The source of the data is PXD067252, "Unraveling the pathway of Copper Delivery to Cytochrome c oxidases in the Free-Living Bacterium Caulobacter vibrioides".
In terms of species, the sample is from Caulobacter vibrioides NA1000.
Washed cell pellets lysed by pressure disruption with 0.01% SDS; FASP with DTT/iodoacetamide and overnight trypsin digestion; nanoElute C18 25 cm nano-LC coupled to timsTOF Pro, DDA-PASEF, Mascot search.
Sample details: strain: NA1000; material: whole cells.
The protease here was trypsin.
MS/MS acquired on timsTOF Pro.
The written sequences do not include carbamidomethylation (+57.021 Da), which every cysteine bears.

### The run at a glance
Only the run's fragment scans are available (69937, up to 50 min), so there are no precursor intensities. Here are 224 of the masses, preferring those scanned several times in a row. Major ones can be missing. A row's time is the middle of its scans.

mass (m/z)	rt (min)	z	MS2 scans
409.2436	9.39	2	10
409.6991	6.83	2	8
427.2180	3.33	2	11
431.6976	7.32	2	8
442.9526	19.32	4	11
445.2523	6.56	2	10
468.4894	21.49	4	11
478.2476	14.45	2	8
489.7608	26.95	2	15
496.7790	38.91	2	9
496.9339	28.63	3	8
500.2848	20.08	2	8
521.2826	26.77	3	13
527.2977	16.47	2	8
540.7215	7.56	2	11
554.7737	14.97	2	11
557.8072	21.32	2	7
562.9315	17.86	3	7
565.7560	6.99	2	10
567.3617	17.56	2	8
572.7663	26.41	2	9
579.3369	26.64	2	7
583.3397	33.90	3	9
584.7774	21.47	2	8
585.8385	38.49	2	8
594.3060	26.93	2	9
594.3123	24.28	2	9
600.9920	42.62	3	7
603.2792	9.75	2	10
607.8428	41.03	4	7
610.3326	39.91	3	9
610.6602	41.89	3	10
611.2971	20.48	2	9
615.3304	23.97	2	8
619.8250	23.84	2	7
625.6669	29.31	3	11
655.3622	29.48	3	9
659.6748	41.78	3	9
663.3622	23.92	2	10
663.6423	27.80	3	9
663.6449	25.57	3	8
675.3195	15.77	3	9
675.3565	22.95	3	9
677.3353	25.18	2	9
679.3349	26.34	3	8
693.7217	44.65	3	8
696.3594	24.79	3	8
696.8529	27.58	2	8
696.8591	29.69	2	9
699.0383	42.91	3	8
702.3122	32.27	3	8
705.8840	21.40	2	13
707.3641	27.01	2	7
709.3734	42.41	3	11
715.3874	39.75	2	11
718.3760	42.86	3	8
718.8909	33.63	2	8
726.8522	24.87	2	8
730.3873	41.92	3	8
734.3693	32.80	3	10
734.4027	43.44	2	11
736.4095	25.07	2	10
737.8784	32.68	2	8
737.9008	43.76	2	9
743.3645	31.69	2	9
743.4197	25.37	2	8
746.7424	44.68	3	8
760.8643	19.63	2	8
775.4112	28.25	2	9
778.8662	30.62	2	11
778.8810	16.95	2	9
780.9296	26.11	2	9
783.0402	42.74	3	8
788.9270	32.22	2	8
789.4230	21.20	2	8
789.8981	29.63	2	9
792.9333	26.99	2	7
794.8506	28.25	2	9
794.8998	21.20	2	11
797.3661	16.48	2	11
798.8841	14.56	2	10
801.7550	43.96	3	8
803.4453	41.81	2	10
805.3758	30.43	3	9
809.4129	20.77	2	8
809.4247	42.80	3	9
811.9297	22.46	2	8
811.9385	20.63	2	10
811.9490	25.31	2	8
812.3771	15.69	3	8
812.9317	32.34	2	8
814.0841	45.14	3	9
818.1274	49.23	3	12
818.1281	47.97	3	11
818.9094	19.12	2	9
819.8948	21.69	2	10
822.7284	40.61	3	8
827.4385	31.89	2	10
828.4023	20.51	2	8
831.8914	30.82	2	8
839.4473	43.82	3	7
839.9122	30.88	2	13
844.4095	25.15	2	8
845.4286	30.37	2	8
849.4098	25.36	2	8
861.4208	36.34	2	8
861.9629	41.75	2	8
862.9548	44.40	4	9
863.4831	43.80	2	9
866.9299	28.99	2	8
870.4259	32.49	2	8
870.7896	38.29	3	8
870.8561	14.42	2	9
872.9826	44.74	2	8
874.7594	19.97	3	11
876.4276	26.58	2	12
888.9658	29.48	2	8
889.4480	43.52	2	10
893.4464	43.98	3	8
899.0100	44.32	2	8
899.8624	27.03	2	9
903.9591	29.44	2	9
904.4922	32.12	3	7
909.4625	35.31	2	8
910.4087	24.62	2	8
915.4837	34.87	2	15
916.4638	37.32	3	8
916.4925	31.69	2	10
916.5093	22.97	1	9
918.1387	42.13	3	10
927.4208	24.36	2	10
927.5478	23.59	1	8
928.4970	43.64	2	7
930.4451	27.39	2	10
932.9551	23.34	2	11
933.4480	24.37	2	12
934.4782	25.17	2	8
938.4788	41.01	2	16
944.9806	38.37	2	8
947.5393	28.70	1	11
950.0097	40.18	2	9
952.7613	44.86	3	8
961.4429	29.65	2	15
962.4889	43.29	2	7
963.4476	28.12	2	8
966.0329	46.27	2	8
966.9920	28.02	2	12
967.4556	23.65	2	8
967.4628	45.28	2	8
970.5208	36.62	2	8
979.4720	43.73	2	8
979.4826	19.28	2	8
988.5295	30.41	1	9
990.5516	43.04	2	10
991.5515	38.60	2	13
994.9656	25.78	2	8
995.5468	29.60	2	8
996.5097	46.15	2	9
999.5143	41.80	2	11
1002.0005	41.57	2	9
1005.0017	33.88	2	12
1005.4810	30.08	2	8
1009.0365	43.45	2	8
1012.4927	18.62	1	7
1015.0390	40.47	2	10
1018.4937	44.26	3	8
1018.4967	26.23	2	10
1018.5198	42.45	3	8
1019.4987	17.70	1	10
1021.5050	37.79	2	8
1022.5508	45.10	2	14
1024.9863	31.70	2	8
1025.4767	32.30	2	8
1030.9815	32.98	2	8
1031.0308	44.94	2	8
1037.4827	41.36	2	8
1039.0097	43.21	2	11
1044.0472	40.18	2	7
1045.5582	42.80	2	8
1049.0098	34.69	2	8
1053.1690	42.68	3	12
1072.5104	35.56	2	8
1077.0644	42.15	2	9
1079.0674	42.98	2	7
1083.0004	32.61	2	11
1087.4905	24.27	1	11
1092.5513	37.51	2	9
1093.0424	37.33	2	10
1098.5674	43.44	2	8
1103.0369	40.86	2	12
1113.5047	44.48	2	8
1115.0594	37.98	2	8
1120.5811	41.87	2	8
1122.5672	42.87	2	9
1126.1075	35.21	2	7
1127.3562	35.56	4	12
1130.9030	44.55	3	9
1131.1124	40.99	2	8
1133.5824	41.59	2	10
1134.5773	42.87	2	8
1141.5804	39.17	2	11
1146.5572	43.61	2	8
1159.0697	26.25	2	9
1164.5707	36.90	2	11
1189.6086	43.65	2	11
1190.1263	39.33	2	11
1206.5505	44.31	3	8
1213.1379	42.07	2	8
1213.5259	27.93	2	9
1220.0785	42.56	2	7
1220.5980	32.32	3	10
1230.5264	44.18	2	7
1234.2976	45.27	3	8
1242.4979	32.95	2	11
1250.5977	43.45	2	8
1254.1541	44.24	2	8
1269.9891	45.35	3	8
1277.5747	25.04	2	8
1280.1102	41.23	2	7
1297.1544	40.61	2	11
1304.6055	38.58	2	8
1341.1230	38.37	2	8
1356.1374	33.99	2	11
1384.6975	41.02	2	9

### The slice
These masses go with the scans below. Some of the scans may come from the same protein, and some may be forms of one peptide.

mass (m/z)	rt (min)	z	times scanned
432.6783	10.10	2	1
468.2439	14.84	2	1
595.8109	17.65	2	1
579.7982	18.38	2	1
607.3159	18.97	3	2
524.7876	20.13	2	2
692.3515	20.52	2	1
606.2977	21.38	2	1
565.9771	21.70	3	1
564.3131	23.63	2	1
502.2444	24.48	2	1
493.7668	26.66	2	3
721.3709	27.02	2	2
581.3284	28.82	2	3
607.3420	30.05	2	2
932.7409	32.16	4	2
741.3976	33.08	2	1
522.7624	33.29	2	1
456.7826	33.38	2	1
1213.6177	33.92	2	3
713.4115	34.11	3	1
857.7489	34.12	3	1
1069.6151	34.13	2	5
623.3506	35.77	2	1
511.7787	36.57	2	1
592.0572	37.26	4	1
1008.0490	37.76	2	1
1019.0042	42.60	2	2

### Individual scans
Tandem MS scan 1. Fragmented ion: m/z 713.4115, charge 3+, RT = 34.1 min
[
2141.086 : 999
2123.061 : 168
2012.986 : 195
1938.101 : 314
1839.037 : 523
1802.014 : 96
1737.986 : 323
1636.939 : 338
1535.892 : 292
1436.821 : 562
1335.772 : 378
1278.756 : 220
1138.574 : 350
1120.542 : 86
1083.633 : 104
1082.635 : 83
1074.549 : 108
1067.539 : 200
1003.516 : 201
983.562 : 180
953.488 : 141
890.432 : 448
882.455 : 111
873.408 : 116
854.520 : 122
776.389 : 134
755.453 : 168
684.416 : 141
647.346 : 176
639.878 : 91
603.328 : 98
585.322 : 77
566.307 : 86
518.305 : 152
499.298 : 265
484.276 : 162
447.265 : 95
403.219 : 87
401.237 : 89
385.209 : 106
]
Assigned peaks:
y4 499.298
y6 +GK 684.416
y7 +A 755.453
y8 +V 854.520
y9 +E 983.562
y10 +V 1082.635
y12 +PV 1278.756
y12²⁺ 639.878
y13 +G 1335.772
y14 +T 1436.821
y15 +V 1535.892
y16 +T 1636.939
y17 +T 1737.986
y18 +T 1839.037
y19 +V 1938.101
b4 401.237
b6 +TT 603.328
b5-H2O 484.276
b6-H2O 585.322
int. VTTT 403.219
y10 iso1 1083.633
Putative peptide: TVVTTTVTGPVVEVAGKPQVR
Est. probability: 99%
Another precursor seems to contribute: KPELGEEVANAINEEAGSKR, charge 3, m/z 714.37; its peaks: y4 447.265, y5 518.305, y6 647.346, y7 776.389, b8 882.455, y8 890.432, b9 953.488, y9 1003.516, b10 1067.539, y10 1074.549, b11 1138.574, y19 2012.986

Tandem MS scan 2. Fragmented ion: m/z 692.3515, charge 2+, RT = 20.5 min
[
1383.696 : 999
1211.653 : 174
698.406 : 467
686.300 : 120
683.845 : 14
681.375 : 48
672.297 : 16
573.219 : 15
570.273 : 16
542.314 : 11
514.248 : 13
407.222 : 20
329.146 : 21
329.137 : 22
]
Assigned peaks:
y6 698.406
y7²⁺ +D 407.222
y11 1211.653
b4 329.146
b7 +IED 686.300
y6-NH3 681.375
p-NH3²⁺ 683.845
p 1383.696
Putative peptide: GDGVIEDPGVNRR
Est. probability: 90%

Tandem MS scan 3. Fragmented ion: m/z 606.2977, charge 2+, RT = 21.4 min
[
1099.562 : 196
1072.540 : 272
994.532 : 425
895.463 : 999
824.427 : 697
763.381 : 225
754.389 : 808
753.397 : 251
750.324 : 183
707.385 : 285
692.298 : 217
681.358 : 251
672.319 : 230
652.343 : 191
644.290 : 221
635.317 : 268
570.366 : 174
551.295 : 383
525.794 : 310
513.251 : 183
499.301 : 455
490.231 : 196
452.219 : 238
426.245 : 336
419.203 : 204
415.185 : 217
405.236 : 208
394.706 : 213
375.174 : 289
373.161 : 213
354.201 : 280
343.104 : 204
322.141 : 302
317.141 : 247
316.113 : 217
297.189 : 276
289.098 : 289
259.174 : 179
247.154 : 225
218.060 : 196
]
Assigned peaks:
y4 551.295
y5 +T 652.343
y6 +T 753.397
y7 +A 824.427
y8 +A 895.463
y9 +V 994.532
b2 +GC 218.060
y5-NH3 635.317
Putative peptide: GCVAATTVYNR
Est. probability: 99%

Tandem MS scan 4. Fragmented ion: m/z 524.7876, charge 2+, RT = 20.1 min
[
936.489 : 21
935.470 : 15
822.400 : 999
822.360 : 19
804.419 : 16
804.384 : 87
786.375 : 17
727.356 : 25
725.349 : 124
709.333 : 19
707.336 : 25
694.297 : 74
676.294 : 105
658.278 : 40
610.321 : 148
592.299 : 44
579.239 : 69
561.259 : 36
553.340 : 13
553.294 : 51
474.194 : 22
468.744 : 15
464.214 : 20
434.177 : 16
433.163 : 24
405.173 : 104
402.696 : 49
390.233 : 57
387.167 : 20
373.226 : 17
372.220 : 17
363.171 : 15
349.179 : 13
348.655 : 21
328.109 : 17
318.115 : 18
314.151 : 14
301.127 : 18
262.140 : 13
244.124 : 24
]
Assigned peaks:
y2 +DK 262.140
y3 +K 390.233
y4 +Y 553.294
y5 +G 610.321
y6 +D 725.349
y6²⁺ 363.171
y7 +P 822.400
y8 +L 935.470
y2-H2O 244.124
y3-H2O 372.220
y5-H2O 592.299
y6-H2O 707.336
y7-H2O 804.384
y7-H2O²⁺ 402.696
int. DGYK 464.214
int. PDGYKD 676.294
Putative peptide: LLPDGYKDK
Est. probability: 99%

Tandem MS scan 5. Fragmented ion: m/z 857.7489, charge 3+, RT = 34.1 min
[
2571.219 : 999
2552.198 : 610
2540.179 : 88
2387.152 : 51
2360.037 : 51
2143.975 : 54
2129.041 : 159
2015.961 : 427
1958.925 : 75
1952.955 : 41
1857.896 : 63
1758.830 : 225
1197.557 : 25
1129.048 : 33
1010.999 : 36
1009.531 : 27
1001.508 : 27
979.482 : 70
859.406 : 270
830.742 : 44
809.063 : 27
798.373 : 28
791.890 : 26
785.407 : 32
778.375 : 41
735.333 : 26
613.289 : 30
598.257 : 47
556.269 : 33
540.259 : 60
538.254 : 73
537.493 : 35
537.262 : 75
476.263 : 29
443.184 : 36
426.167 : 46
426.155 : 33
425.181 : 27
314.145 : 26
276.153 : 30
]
Assigned peaks:
y4 598.257
y5 +H 735.333
y8²⁺ +PQL 537.262
y16 1758.830
y17 +V 1857.896
y18 +T 1958.925
y19 +G 2015.961
y20 +L 2129.041
y21²⁺ +Q 1129.048
b4 443.184
b5 +L 556.269
b6 +G 613.289
b4-H2O 425.181
b4-NH3 426.167
b5-H2O 538.254
p 2571.219
int. PQLH 476.263
Putative peptide: QGEQLGTVGATGGVNEPQLHFEM[Oxidation]R
Est. probability: 90%

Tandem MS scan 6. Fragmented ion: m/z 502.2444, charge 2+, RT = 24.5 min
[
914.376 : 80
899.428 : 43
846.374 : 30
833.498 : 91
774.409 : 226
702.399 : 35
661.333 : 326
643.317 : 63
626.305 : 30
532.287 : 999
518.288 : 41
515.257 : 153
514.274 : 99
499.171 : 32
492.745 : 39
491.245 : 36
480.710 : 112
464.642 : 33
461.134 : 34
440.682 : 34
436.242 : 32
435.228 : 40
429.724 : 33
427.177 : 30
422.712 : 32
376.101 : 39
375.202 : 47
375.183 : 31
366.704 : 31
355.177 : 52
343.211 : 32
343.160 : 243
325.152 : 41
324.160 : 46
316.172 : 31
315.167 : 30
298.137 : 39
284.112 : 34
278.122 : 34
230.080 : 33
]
Assigned peaks:
y3 +PYR 435.228
y4 +P 532.287
y5 +E 661.333
y6 +L 774.409
b2 +ND 230.080
b3 +L 343.160
y4-H2O 514.274
y4-NH3 515.257
y5-H2O 643.317
b3-H2O 325.152
a3 315.167
Putative peptide: NDLEPPYR
Est. probability: 98%

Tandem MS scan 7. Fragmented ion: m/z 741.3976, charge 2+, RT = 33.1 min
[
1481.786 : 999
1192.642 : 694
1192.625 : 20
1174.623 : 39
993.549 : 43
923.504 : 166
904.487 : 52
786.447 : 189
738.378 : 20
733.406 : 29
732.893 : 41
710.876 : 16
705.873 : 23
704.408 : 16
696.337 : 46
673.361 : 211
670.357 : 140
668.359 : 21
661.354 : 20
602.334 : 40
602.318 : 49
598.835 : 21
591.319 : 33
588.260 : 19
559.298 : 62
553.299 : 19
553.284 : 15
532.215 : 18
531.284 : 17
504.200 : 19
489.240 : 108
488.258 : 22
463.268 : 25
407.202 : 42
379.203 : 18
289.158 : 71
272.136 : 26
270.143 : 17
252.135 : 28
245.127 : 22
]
Assigned peaks:
y2 +NR 289.158
y4 +AE 489.240
y5 +I 602.318
y6 +A 673.361
y7 +L 786.447
y8 +H 923.504
y11 +PTA 1192.642
y12²⁺ +F 670.357
y13²⁺ +A 705.873
b5 488.258
b6 +A 559.298
b7 +H 696.337
b10 +LAI 993.549
y11-H2O 1174.623
y12-H2O²⁺ 661.354
b3-H2O 272.136
p-NH3²⁺ 732.893
p 1481.786
int. FP 245.127
int. PTA-H2O 252.135
int. PTA 270.143
int. PTAH 407.202
int. PTAHLA 591.319
Putative peptide: AAFPTAHLAIAENR
Est. probability: 99%

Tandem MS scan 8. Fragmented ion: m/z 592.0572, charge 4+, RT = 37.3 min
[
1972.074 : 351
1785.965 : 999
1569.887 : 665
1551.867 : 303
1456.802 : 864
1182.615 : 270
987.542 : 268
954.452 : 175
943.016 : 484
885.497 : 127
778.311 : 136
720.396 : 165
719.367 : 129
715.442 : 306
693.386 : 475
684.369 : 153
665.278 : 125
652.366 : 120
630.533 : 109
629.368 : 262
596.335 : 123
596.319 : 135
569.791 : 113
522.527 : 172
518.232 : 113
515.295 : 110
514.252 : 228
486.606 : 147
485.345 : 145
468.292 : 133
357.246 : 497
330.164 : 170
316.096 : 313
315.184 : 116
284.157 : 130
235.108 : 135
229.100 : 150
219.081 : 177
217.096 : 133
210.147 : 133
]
Assigned peaks:
y3 +PLK 357.246
y4 +K 485.345
y6 +TE 715.442
y8³⁺ +LD 315.184
y12²⁺ 693.386
y13 +A 1456.802
y14 +L 1569.887
y16 +SE 1785.965
y17²⁺ +V 943.016
y18 +S 1972.074
y13-NH3²⁺ 720.396
y14-H2O 1551.867
b7-H2O 778.311
a2 235.108
int. MS 219.081
int. SEL 330.164
Putative peptide: FDMSVSELAEANKLDTEKPLK
Est. probability: 99%

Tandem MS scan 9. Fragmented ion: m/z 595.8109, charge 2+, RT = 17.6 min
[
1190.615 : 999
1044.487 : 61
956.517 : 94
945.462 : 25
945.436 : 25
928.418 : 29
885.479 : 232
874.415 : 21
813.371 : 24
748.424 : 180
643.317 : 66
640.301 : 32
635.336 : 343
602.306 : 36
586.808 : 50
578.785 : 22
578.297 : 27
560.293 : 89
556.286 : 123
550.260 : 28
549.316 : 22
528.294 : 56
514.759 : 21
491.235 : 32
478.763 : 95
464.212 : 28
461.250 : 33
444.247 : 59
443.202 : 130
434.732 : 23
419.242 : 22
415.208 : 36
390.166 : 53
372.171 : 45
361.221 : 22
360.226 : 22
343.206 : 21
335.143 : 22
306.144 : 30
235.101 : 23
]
Assigned peaks:
y3 +NVK 360.226
y6 +SST 635.336
y7 +L 748.424
y8 +H 885.479
y9 +A 956.517
y9²⁺ 478.763
y10²⁺ +Y 560.293
b3 +AYA 306.144
b4 +H 443.202
b5 +L 556.286
b6 +S 643.317
b9 +STN 945.436
y4-NH3 444.247
y8-NH3²⁺ 434.732
b9-NH3 928.418
b9-H2O²⁺ 464.212
a4 415.208
a5 528.294
p-H2O²⁺ 586.808
p 1190.615
Putative peptide: AYAHLSSTNVK
Est. probability: 99%

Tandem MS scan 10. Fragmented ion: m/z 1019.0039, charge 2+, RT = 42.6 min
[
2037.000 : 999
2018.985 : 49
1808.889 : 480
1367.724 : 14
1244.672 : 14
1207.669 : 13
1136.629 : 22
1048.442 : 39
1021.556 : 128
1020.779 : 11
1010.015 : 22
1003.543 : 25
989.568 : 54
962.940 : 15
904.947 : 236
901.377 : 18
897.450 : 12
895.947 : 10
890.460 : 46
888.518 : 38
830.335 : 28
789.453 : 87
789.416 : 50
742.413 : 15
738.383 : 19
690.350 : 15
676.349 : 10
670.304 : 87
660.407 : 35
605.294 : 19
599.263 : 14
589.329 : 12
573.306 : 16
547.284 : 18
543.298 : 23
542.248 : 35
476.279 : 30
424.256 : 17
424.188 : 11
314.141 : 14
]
Assigned peaks:
y4 476.279
y6 +AL 660.407
y7 +E 789.453
y8 +V 888.518
y9 +T 989.568
y10 +F 1136.629
y11 +A 1207.669
y12 +C 1367.724
y17 1808.889
y17²⁺ 904.947
b5 542.248
b6 +G 599.263
b7 +A 670.304
b8 +C 830.335
b9 +A 901.377
b10 +F 1048.442
y17-H2O²⁺ 895.947
p-H2O²⁺ 1010.015
p 2037.000
Putative peptide: LDPSEGACAFTVEALTVTR
Est. probability: 99%

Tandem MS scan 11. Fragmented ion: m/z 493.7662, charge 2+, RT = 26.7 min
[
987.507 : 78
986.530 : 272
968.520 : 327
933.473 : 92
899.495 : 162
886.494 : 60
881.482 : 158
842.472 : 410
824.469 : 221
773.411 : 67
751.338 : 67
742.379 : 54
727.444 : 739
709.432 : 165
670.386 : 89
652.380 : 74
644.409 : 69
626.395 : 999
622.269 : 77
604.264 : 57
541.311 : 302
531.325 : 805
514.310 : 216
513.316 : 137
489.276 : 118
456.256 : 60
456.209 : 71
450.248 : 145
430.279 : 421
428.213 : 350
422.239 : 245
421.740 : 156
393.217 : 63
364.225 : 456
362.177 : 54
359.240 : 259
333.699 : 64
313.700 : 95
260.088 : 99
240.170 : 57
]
Assigned peaks:
y3 +IAR 359.240
y4 +A 430.279
y5 +T 531.325
y6 +L 644.409
y7 +T[Dehydrated] 727.444
y7²⁺ 364.225
y8 +D 842.472
y8²⁺ 421.740
y9 +G 899.495
y9²⁺ 450.248
b3 +SGD 260.088
b5 +T[Dehydrated]L 456.209
y5-H2O 513.316
y6-H2O 626.395
y6-H2O²⁺ 313.700
y7-H2O 709.432
y8-H2O 824.469
y9-H2O 881.482
a5 428.213
p 986.530
Putative peptide: SGDT[Dehydrated]LTAIAR
Est. probability: 60%
Close rivals: SGDTLT[Dehydrated]AIAR (25%)
The fragments leave the site open.

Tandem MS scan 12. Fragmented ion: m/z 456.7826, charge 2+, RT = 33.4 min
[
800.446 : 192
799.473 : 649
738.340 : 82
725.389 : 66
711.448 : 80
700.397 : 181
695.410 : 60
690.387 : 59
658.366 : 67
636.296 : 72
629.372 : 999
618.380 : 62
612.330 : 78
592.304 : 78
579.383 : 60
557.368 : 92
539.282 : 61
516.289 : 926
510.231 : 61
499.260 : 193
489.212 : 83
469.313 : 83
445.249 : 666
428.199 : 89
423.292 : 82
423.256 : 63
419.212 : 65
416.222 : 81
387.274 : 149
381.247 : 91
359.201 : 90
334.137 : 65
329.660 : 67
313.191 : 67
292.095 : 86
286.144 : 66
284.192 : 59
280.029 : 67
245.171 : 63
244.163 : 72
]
Assigned peaks:
y5 445.249
y6 +A 516.289
y7 +L 629.372
y9 +GL 799.473
b3 +LGL 284.192
y3-NH3 286.144
y6-NH3 499.260
Putative peptide: LGLLAAAGAR
Est. probability: 90%

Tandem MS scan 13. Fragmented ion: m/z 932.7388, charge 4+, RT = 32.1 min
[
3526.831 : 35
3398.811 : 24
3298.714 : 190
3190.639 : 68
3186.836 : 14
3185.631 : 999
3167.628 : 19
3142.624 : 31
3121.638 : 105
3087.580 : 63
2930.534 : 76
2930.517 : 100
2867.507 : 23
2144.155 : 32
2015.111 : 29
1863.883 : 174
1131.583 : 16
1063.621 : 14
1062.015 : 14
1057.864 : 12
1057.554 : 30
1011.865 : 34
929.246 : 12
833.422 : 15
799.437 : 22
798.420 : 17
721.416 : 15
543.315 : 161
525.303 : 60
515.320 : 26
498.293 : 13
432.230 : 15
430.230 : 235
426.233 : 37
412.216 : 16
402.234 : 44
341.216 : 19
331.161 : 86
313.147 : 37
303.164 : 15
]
Assigned peaks:
y20 2015.111
y21 +E 2144.155
y29 2930.517
y32 +PGT 3185.631
y33 +I 3298.714
b3 +TTQ 331.161
b4 +V 430.230
b5 +I 543.315
y32-CH4SO 3121.638
y32-H2O 3167.628
b3-H2O 313.147
b4-H2O 412.216
b5-H2O 525.303
a3 303.164
a4 402.234
a5 515.320
int. QVI 341.216
Putative peptide: TTQVIPGTPATM[Oxidation]VAEAEPAPATTRPATPAATPSRPVR
Est. probability: 60%

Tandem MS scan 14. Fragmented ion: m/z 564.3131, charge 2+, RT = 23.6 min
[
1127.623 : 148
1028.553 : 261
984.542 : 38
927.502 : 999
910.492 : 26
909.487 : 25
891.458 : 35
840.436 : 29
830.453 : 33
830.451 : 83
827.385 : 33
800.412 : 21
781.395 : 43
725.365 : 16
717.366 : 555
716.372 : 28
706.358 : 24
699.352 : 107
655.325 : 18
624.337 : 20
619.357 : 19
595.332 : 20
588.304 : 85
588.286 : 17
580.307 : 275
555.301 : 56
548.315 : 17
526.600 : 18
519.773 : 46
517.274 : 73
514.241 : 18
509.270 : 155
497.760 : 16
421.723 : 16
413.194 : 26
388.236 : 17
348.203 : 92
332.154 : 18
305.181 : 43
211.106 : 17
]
Assigned peaks:
y3 +TGK 305.181
y5 +GF 509.270
y6 +A 580.307
y7 +H 717.366
y8 +L 830.451
y9 +P 927.502
y10 +T 1028.553
b5 548.315
b6 +A 619.357
y7-H2O 699.352
y9-H2O 909.487
p 1127.623
int. PLH 348.203
int. HAGF 413.194
y9-H2O iso1 910.492
Putative peptide: VTPLHAGFTGK
Est. probability: 99%

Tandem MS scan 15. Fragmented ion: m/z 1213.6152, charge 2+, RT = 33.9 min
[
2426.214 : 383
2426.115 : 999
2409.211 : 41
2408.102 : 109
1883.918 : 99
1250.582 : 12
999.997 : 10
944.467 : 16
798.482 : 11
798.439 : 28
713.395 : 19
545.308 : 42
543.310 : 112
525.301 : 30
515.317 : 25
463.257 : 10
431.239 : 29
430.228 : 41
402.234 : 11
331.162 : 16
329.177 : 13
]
Assigned peaks:
y5 545.308
y7 +PA 713.395
y19 1883.918
b3 +TTQ 331.162
b4 +V 430.228
b5 +I 543.310
b8 +PGT 798.439
b5-H2O 525.301
a4 402.234
a5 515.317
p 2426.214
Putative peptide: TTQVIPGTPATM[Oxidation]VAEAEPAPATTR
Est. probability: 90%

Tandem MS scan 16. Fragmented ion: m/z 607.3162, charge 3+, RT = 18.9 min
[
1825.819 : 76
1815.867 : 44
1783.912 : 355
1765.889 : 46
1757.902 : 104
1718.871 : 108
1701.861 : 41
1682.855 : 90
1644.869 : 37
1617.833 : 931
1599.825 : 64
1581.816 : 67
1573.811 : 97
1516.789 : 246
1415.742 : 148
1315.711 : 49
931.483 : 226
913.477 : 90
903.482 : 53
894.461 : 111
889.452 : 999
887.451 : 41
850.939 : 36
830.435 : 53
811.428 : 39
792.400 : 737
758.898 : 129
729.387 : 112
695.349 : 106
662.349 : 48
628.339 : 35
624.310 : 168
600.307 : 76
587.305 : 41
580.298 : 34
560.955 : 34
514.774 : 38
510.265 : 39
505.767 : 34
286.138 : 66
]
Assigned peaks:
y4 510.265
y5 +N 624.310
y6 +A 695.349
y7 +P 792.400
y8 +P 889.452
y13 1415.742
y14 +T 1516.789
y14²⁺ 758.898
y15 +T 1617.833
y16 +T 1718.871
b6 662.349
b8 +PA 830.435
b9 +T 931.483
b10²⁺ +P 514.774
y15-H2O 1599.825
y16-NH3 1701.861
y16-H2O²⁺ 850.939
b3-H2O 286.138
b9-H2O 913.477
b10-H2O²⁺ 505.767
Putative peptide: TTTTTRPATPPANTYAR
Est. probability: 99%

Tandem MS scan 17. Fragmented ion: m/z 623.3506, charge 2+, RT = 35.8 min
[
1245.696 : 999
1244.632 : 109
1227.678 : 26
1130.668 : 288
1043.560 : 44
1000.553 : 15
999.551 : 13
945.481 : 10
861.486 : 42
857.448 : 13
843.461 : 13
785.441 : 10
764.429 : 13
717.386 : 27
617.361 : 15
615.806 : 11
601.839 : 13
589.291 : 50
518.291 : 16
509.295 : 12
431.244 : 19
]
Assigned peaks:
y4 518.291
y5 +V 617.361
y6 +F 764.429
y7 +P 861.486
y7²⁺ 431.244
y8²⁺ +R 509.295
y9 +I 1130.668
b7 857.448
y7-H2O 843.461
y8-NH3 1000.553
p 1245.696
Putative peptide: DIRPFVETLR
Est. probability: 99%

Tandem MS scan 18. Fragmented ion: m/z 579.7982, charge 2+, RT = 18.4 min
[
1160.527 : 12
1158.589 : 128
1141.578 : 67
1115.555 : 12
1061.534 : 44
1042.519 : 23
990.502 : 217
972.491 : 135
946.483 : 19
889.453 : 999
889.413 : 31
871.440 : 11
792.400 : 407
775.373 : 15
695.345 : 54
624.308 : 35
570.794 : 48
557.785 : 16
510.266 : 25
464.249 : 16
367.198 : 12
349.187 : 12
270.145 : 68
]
Compared with scan 16, the neutral mass is about 661.34 Da lighter. Shared peaks include that scan's y4, y5, y6, y7 and y8. Moved by the same mass: scan 16's b9 to 270.145 (b3 here).
Assigned peaks:
y4 510.266
y5 +N 624.308
y6 +A 695.345
y7 +P 792.400
y8 +P 889.453
y9 +T 990.502
y10 +A 1061.534
b3 +PAT 270.145
b4 +P 367.198
b5 +P 464.249
y7-NH3 775.373
y8-H2O 871.440
y9-H2O 972.491
b4-H2O 349.187
p-H2O²⁺ 570.794
p 1158.589
Putative peptide: PATPPANTYAR
Est. probability: 99%

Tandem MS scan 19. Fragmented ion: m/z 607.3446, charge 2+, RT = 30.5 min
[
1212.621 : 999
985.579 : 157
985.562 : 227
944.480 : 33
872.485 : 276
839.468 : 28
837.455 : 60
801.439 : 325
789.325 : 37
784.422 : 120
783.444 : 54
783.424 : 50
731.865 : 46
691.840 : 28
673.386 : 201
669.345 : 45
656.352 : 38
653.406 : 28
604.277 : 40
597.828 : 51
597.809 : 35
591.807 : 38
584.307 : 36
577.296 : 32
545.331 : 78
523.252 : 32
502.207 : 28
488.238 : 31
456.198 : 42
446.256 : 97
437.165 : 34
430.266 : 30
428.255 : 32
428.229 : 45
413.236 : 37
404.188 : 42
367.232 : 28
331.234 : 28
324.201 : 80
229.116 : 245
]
Assigned peaks:
y3 +LAK 331.234
y4 +D 446.256
y5 +V 545.331
y6 +Q 673.386
y7 +Q 801.439
y8 +A 872.485
y9 +L 985.562
b2 +EV 229.116
b4 +LA 413.236
b6 +QQ 669.345
y4-H2O 428.255
y6-NH3 656.352
y7-H2O 783.444
y7-NH3 784.422
y8-NH3²⁺ 428.229
Putative peptide: EVLAQQVDLAK
Est. probability: 99%

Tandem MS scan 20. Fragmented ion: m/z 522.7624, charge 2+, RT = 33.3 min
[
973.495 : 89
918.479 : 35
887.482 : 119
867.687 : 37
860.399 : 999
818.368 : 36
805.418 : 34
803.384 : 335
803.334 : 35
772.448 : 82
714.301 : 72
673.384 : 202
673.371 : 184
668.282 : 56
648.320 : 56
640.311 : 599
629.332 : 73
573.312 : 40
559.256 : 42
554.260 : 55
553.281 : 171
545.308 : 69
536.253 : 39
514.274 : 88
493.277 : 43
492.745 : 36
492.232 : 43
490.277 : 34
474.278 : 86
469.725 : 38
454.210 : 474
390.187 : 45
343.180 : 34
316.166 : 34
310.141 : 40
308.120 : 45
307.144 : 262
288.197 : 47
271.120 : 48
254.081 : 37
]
Assigned peaks:
y2 +CK 307.144
y3 +F 454.210
y4 +V 553.281
y5 +S 640.311
y6 +Y 803.384
y7 +G 860.399
y8 +L 973.495
y4-NH3 536.253
b6-H2O 573.312
Putative peptide: ALGYSVFCK
Est. probability: 99%

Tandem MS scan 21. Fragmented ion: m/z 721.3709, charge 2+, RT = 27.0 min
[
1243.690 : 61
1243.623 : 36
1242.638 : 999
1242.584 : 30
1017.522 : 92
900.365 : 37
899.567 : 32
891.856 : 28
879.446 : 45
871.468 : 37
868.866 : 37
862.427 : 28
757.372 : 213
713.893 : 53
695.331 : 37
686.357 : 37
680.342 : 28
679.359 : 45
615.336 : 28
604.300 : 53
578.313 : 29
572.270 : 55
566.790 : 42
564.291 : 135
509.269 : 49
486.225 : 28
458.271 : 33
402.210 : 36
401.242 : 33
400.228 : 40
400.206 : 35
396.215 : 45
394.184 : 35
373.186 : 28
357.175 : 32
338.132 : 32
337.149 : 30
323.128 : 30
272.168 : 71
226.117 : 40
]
Assigned peaks:
y2 +PR 272.168
y3 +Q 400.228
y6 +GHY 757.372
y8 +FL 1017.522
y8²⁺ 509.269
y10 +PQ 1242.638
b8 879.446
b8-NH3 862.427
int. QP 226.117
int. PQF 373.186
Putative peptide: AQPQFLGHYQPR
Est. probability: 99%

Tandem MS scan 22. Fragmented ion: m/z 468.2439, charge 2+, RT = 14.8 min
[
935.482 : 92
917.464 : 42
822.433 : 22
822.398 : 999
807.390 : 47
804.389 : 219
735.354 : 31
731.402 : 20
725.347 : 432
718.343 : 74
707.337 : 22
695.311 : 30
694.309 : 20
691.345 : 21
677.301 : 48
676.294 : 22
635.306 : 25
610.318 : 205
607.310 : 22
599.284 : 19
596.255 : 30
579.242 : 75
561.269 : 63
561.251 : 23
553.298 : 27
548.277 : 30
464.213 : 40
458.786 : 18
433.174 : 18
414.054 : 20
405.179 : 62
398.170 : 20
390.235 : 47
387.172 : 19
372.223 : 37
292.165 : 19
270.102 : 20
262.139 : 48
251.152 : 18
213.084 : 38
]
Against scan 4, the neutral mass is about 113.09 Da lighter. The peaks in common include scan 4's y2, y3, y4, y5, y6 and y7.
Assigned peaks:
y2 +DK 262.139
y3 +K 390.235
y4 +Y 553.298
y5 +G 610.318
y6 +D 725.347
y7 +P 822.398
y3-H2O 372.223
y6-H2O 707.337
y7-H2O 804.389
p 935.482
int. YK 292.165
int. PDGY 433.174
int. DGYK 464.213
int. PDGYK 561.269
int. PDGYKD 676.294
Putative peptide: LPDGYKDK
Est. probability: 99%

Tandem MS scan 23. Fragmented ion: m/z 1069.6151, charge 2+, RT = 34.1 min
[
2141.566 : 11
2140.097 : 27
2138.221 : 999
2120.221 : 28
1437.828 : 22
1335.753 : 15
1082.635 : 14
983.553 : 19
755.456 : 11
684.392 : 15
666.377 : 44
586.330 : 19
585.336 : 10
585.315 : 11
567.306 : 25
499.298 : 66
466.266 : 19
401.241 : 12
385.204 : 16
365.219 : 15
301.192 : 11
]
The same neutral mass as scan 1, at another charge and at about the same time. Recurring here: scan 1's b4, y4, y7, y9, y10 and y13.
Assigned peaks:
y4 499.298
y7 +AGK 755.456
y9 +EV 983.553
y10 +V 1082.635
y13 +GPV 1335.753
b4 401.241
b6-H2O 585.315
b7-H2O 684.392
p 2138.221
Putative peptide: TVVTTTVTGPVVEVAGKPQVR
Est. probability: 90%

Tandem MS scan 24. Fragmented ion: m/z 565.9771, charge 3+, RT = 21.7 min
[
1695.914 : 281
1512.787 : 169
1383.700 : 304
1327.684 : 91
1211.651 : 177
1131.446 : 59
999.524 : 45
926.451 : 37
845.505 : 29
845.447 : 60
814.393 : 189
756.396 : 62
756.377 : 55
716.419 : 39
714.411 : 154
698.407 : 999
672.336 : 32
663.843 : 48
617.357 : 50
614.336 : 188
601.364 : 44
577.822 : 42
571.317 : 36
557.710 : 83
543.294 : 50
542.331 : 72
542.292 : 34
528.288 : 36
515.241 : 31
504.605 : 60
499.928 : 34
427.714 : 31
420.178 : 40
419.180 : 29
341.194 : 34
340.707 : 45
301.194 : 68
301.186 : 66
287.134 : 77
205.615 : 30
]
Assigned peaks:
y5 601.364
y6 +P 698.407
y9²⁺ +IED 528.288
y10²⁺ +V 577.822
y11 +G 1211.651
y12²⁺ +D 663.843
y13 +G 1383.700
y14²⁺ +K 756.396
y14³⁺ 504.605
b6 542.292
y6-NH3²⁺ 341.194
p 1695.914
Putative peptide: AIKGDGVIEDPGVNRR
Est. probability: 99%

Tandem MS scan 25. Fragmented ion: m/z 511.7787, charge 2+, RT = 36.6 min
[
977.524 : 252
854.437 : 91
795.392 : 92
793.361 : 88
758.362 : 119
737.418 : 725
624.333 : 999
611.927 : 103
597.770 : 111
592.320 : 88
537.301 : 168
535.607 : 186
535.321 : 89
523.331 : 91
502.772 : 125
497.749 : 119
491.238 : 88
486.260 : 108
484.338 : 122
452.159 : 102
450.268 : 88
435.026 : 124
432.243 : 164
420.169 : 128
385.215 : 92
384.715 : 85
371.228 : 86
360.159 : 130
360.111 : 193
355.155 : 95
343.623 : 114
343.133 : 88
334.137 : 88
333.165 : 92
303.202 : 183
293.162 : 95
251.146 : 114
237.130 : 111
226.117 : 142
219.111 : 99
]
Assigned peaks:
y3 +GVK 303.202
y4 +F 450.268
y5 +S 537.301
y6 +S 624.333
y7 +I 737.418
b5 486.260
p-H2O²⁺ 502.772
Putative peptide: GDIISSFGVK
Est. probability: 99%

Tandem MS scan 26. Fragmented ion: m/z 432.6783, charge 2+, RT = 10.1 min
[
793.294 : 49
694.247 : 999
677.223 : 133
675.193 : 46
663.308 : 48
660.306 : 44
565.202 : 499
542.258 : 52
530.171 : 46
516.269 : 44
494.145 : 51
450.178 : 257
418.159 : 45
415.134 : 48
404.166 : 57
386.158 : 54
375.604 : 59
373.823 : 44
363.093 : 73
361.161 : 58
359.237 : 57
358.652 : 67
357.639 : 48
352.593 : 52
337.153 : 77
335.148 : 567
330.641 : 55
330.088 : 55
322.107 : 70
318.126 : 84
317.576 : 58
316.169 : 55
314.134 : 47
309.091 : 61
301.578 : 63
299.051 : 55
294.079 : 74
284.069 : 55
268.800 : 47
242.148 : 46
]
Assigned peaks:
y2 +CR 335.148
y3 +D 450.178
y4 +D 565.202
y5 +E 694.247
y2-NH3 318.126
y5-NH3 677.223
Putative peptide: AVEDDCR
Est. probability: 99%

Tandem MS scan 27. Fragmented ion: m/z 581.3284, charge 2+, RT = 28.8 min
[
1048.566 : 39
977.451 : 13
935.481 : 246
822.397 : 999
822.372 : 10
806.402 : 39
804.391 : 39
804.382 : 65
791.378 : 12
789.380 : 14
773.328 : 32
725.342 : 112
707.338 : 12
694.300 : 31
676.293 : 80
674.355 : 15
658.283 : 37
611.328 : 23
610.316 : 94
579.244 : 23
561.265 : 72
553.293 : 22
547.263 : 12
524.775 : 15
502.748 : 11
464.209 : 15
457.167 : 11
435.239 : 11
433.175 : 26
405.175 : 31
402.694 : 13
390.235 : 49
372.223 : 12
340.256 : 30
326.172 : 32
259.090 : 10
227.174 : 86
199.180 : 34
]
Relative to scan 4, the neutral mass is about 113.08 Da heavier. Recurring here: that scan's y3, y4, y5, y6, y7 and y8.
Assigned peaks:
y3 +KDK 390.235
y4 +Y 553.293
y5 +G 610.316
y6 +D 725.342
y7 +P 822.397
y8 +L 935.481
y9 +L 1048.566
b2 +LL 227.174
b3 +L 340.256
y3-H2O 372.223
y6-H2O 707.338
y7-H2O 804.391
y7-H2O²⁺ 402.694
a2 199.180
int. LPD 326.172
int. DGYK 464.209
int. PDGYK 561.265
int. PDGYKD 676.293
Putative peptide: LLLPDGYKDK
Est. probability: 99%

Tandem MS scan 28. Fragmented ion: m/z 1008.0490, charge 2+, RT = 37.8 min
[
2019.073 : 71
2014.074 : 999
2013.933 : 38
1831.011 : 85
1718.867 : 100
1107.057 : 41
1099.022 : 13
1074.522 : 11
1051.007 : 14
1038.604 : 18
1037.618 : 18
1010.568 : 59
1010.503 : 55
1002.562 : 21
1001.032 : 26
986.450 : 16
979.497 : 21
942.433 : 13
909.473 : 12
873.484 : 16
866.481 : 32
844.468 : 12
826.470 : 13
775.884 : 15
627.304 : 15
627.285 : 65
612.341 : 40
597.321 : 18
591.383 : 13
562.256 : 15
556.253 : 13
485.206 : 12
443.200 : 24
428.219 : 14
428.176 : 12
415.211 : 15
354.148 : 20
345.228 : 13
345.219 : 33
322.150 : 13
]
Assigned peaks:
y6 612.341
y8 +TL 826.470
y18 1831.011
b3 +SPH 322.150
b4 +Y 485.206
b5 +A 556.253
b6 +A 627.285
b10 979.497
Putative peptide: SPHYAAPIAAPITLPAEAPK
Est. probability: 90%

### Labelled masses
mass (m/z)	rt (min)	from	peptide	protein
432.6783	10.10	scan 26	AVEDDCR	Outer membrane lipoprotein Blc (A0A0H3CC38)
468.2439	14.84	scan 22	LPDGYKDK	dipM
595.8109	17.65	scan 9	AYAHLSSTNVK	dipM
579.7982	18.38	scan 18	PATPPANTYAR	dipM
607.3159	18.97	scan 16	TTTTTRPATPPANTYAR	dipM
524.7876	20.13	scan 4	LLPDGYKDK	dipM
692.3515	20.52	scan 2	GDGVIEDPGVNRR	Outer membrane lipoprotein Blc (A0A0H3CC38)
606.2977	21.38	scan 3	GCVAATTVYNR	Outer membrane lipoprotein Blc (A0A0H3CC38)
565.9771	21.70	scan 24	AIKGDGVIEDPGVNRR	Outer membrane lipoprotein Blc (A0A0H3CC38)
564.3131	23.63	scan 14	VTPLHAGFTGK	Glycosyltransferase family 99 protein WbsX (A0A0H3C4C1)
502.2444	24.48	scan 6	NDLEPPYR	dipM
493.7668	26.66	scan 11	SGDT[Dehydrated]LTAIAR (site uncertain)	dipM
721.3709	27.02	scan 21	AQPQFLGHYQPR	Glycosyltransferase family 99 protein WbsX (A0A0H3C4C1)
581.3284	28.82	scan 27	LLLPDGYKDK	dipM
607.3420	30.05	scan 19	EVLAQQVDLAK	Glycosyltransferase family 99 protein WbsX (A0A0H3C4C1)
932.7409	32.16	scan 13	TTQVIPGTPATM[Oxidation]VAEAEPAPATTRPATPAATPSRPVR (uncertain)	dipM, if the peptide is right
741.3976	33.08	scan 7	AAFPTAHLAIAENR	Glycosyltransferase family 99 protein WbsX (A0A0H3C4C1)
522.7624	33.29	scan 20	ALGYSVFCK	Glycosyltransferase family 99 protein WbsX (A0A0H3C4C1)
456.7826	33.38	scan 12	LGLLAAAGAR	Glycosyltransferase family 99 protein WbsX (A0A0H3C4C1)
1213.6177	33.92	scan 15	TTQVIPGTPATM[Oxidation]VAEAEPAPATTR	dipM
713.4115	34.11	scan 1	TVVTTTVTGPVVEVAGKPQVR	dipM
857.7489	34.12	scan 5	QGEQLGTVGATGGVNEPQLHFEM[Oxidation]R	dipM
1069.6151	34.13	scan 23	TVVTTTVTGPVVEVAGKPQVR	dipM
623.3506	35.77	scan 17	DIRPFVETLR	Glycosyltransferase family 99 protein WbsX (A0A0H3C4C1)
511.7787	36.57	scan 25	GDIISSFGVK	dipM
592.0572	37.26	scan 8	FDMSVSELAEANKLDTEKPLK	dipM
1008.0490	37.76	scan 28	SPHYAAPIAAPITLPAEAPK	Glycosyltransferase family 99 protein WbsX (A0A0H3C4C1)
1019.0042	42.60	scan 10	LDPSEGACAFTVEALTVTR	Glycosyltransferase family 99 protein WbsX (A0A0H3C4C1)

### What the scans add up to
- Scans 1, 4, 5, 6, 8, 9, 11, 15, 16, 18, 22, 23, 25 and 27: 13 peptides of Cell division protein DipM (dipM, A0A0H3C9Q9). These scans cover residues 103-123, 149-156, 213-222, 227-250, 301-310, 312-332, 401-417, 488-497, 549-559 and 566-589 of its 609 residues. Scan 13 may belong here too.
- Scans 2, 3, 24 and 26: 4 peptides of Outer membrane lipoprotein Blc (CCNA_03011, A0A0H3CC38). These scans cover residues 47-57, 64-70 and 80-95 of its 169 residues.
- Scans 7, 10, 12, 14, 17, 19, 20, 21 and 28: 9 peptides of Glycosyltransferase family 99 protein WbsX (CCNA_00669, A0A0H3C4C1). These scans cover residues 111-129, 202-221, 253-264, 278-288, 449-459, 637-650, 653-662, 666-674 and 716-725 of its 818 residues.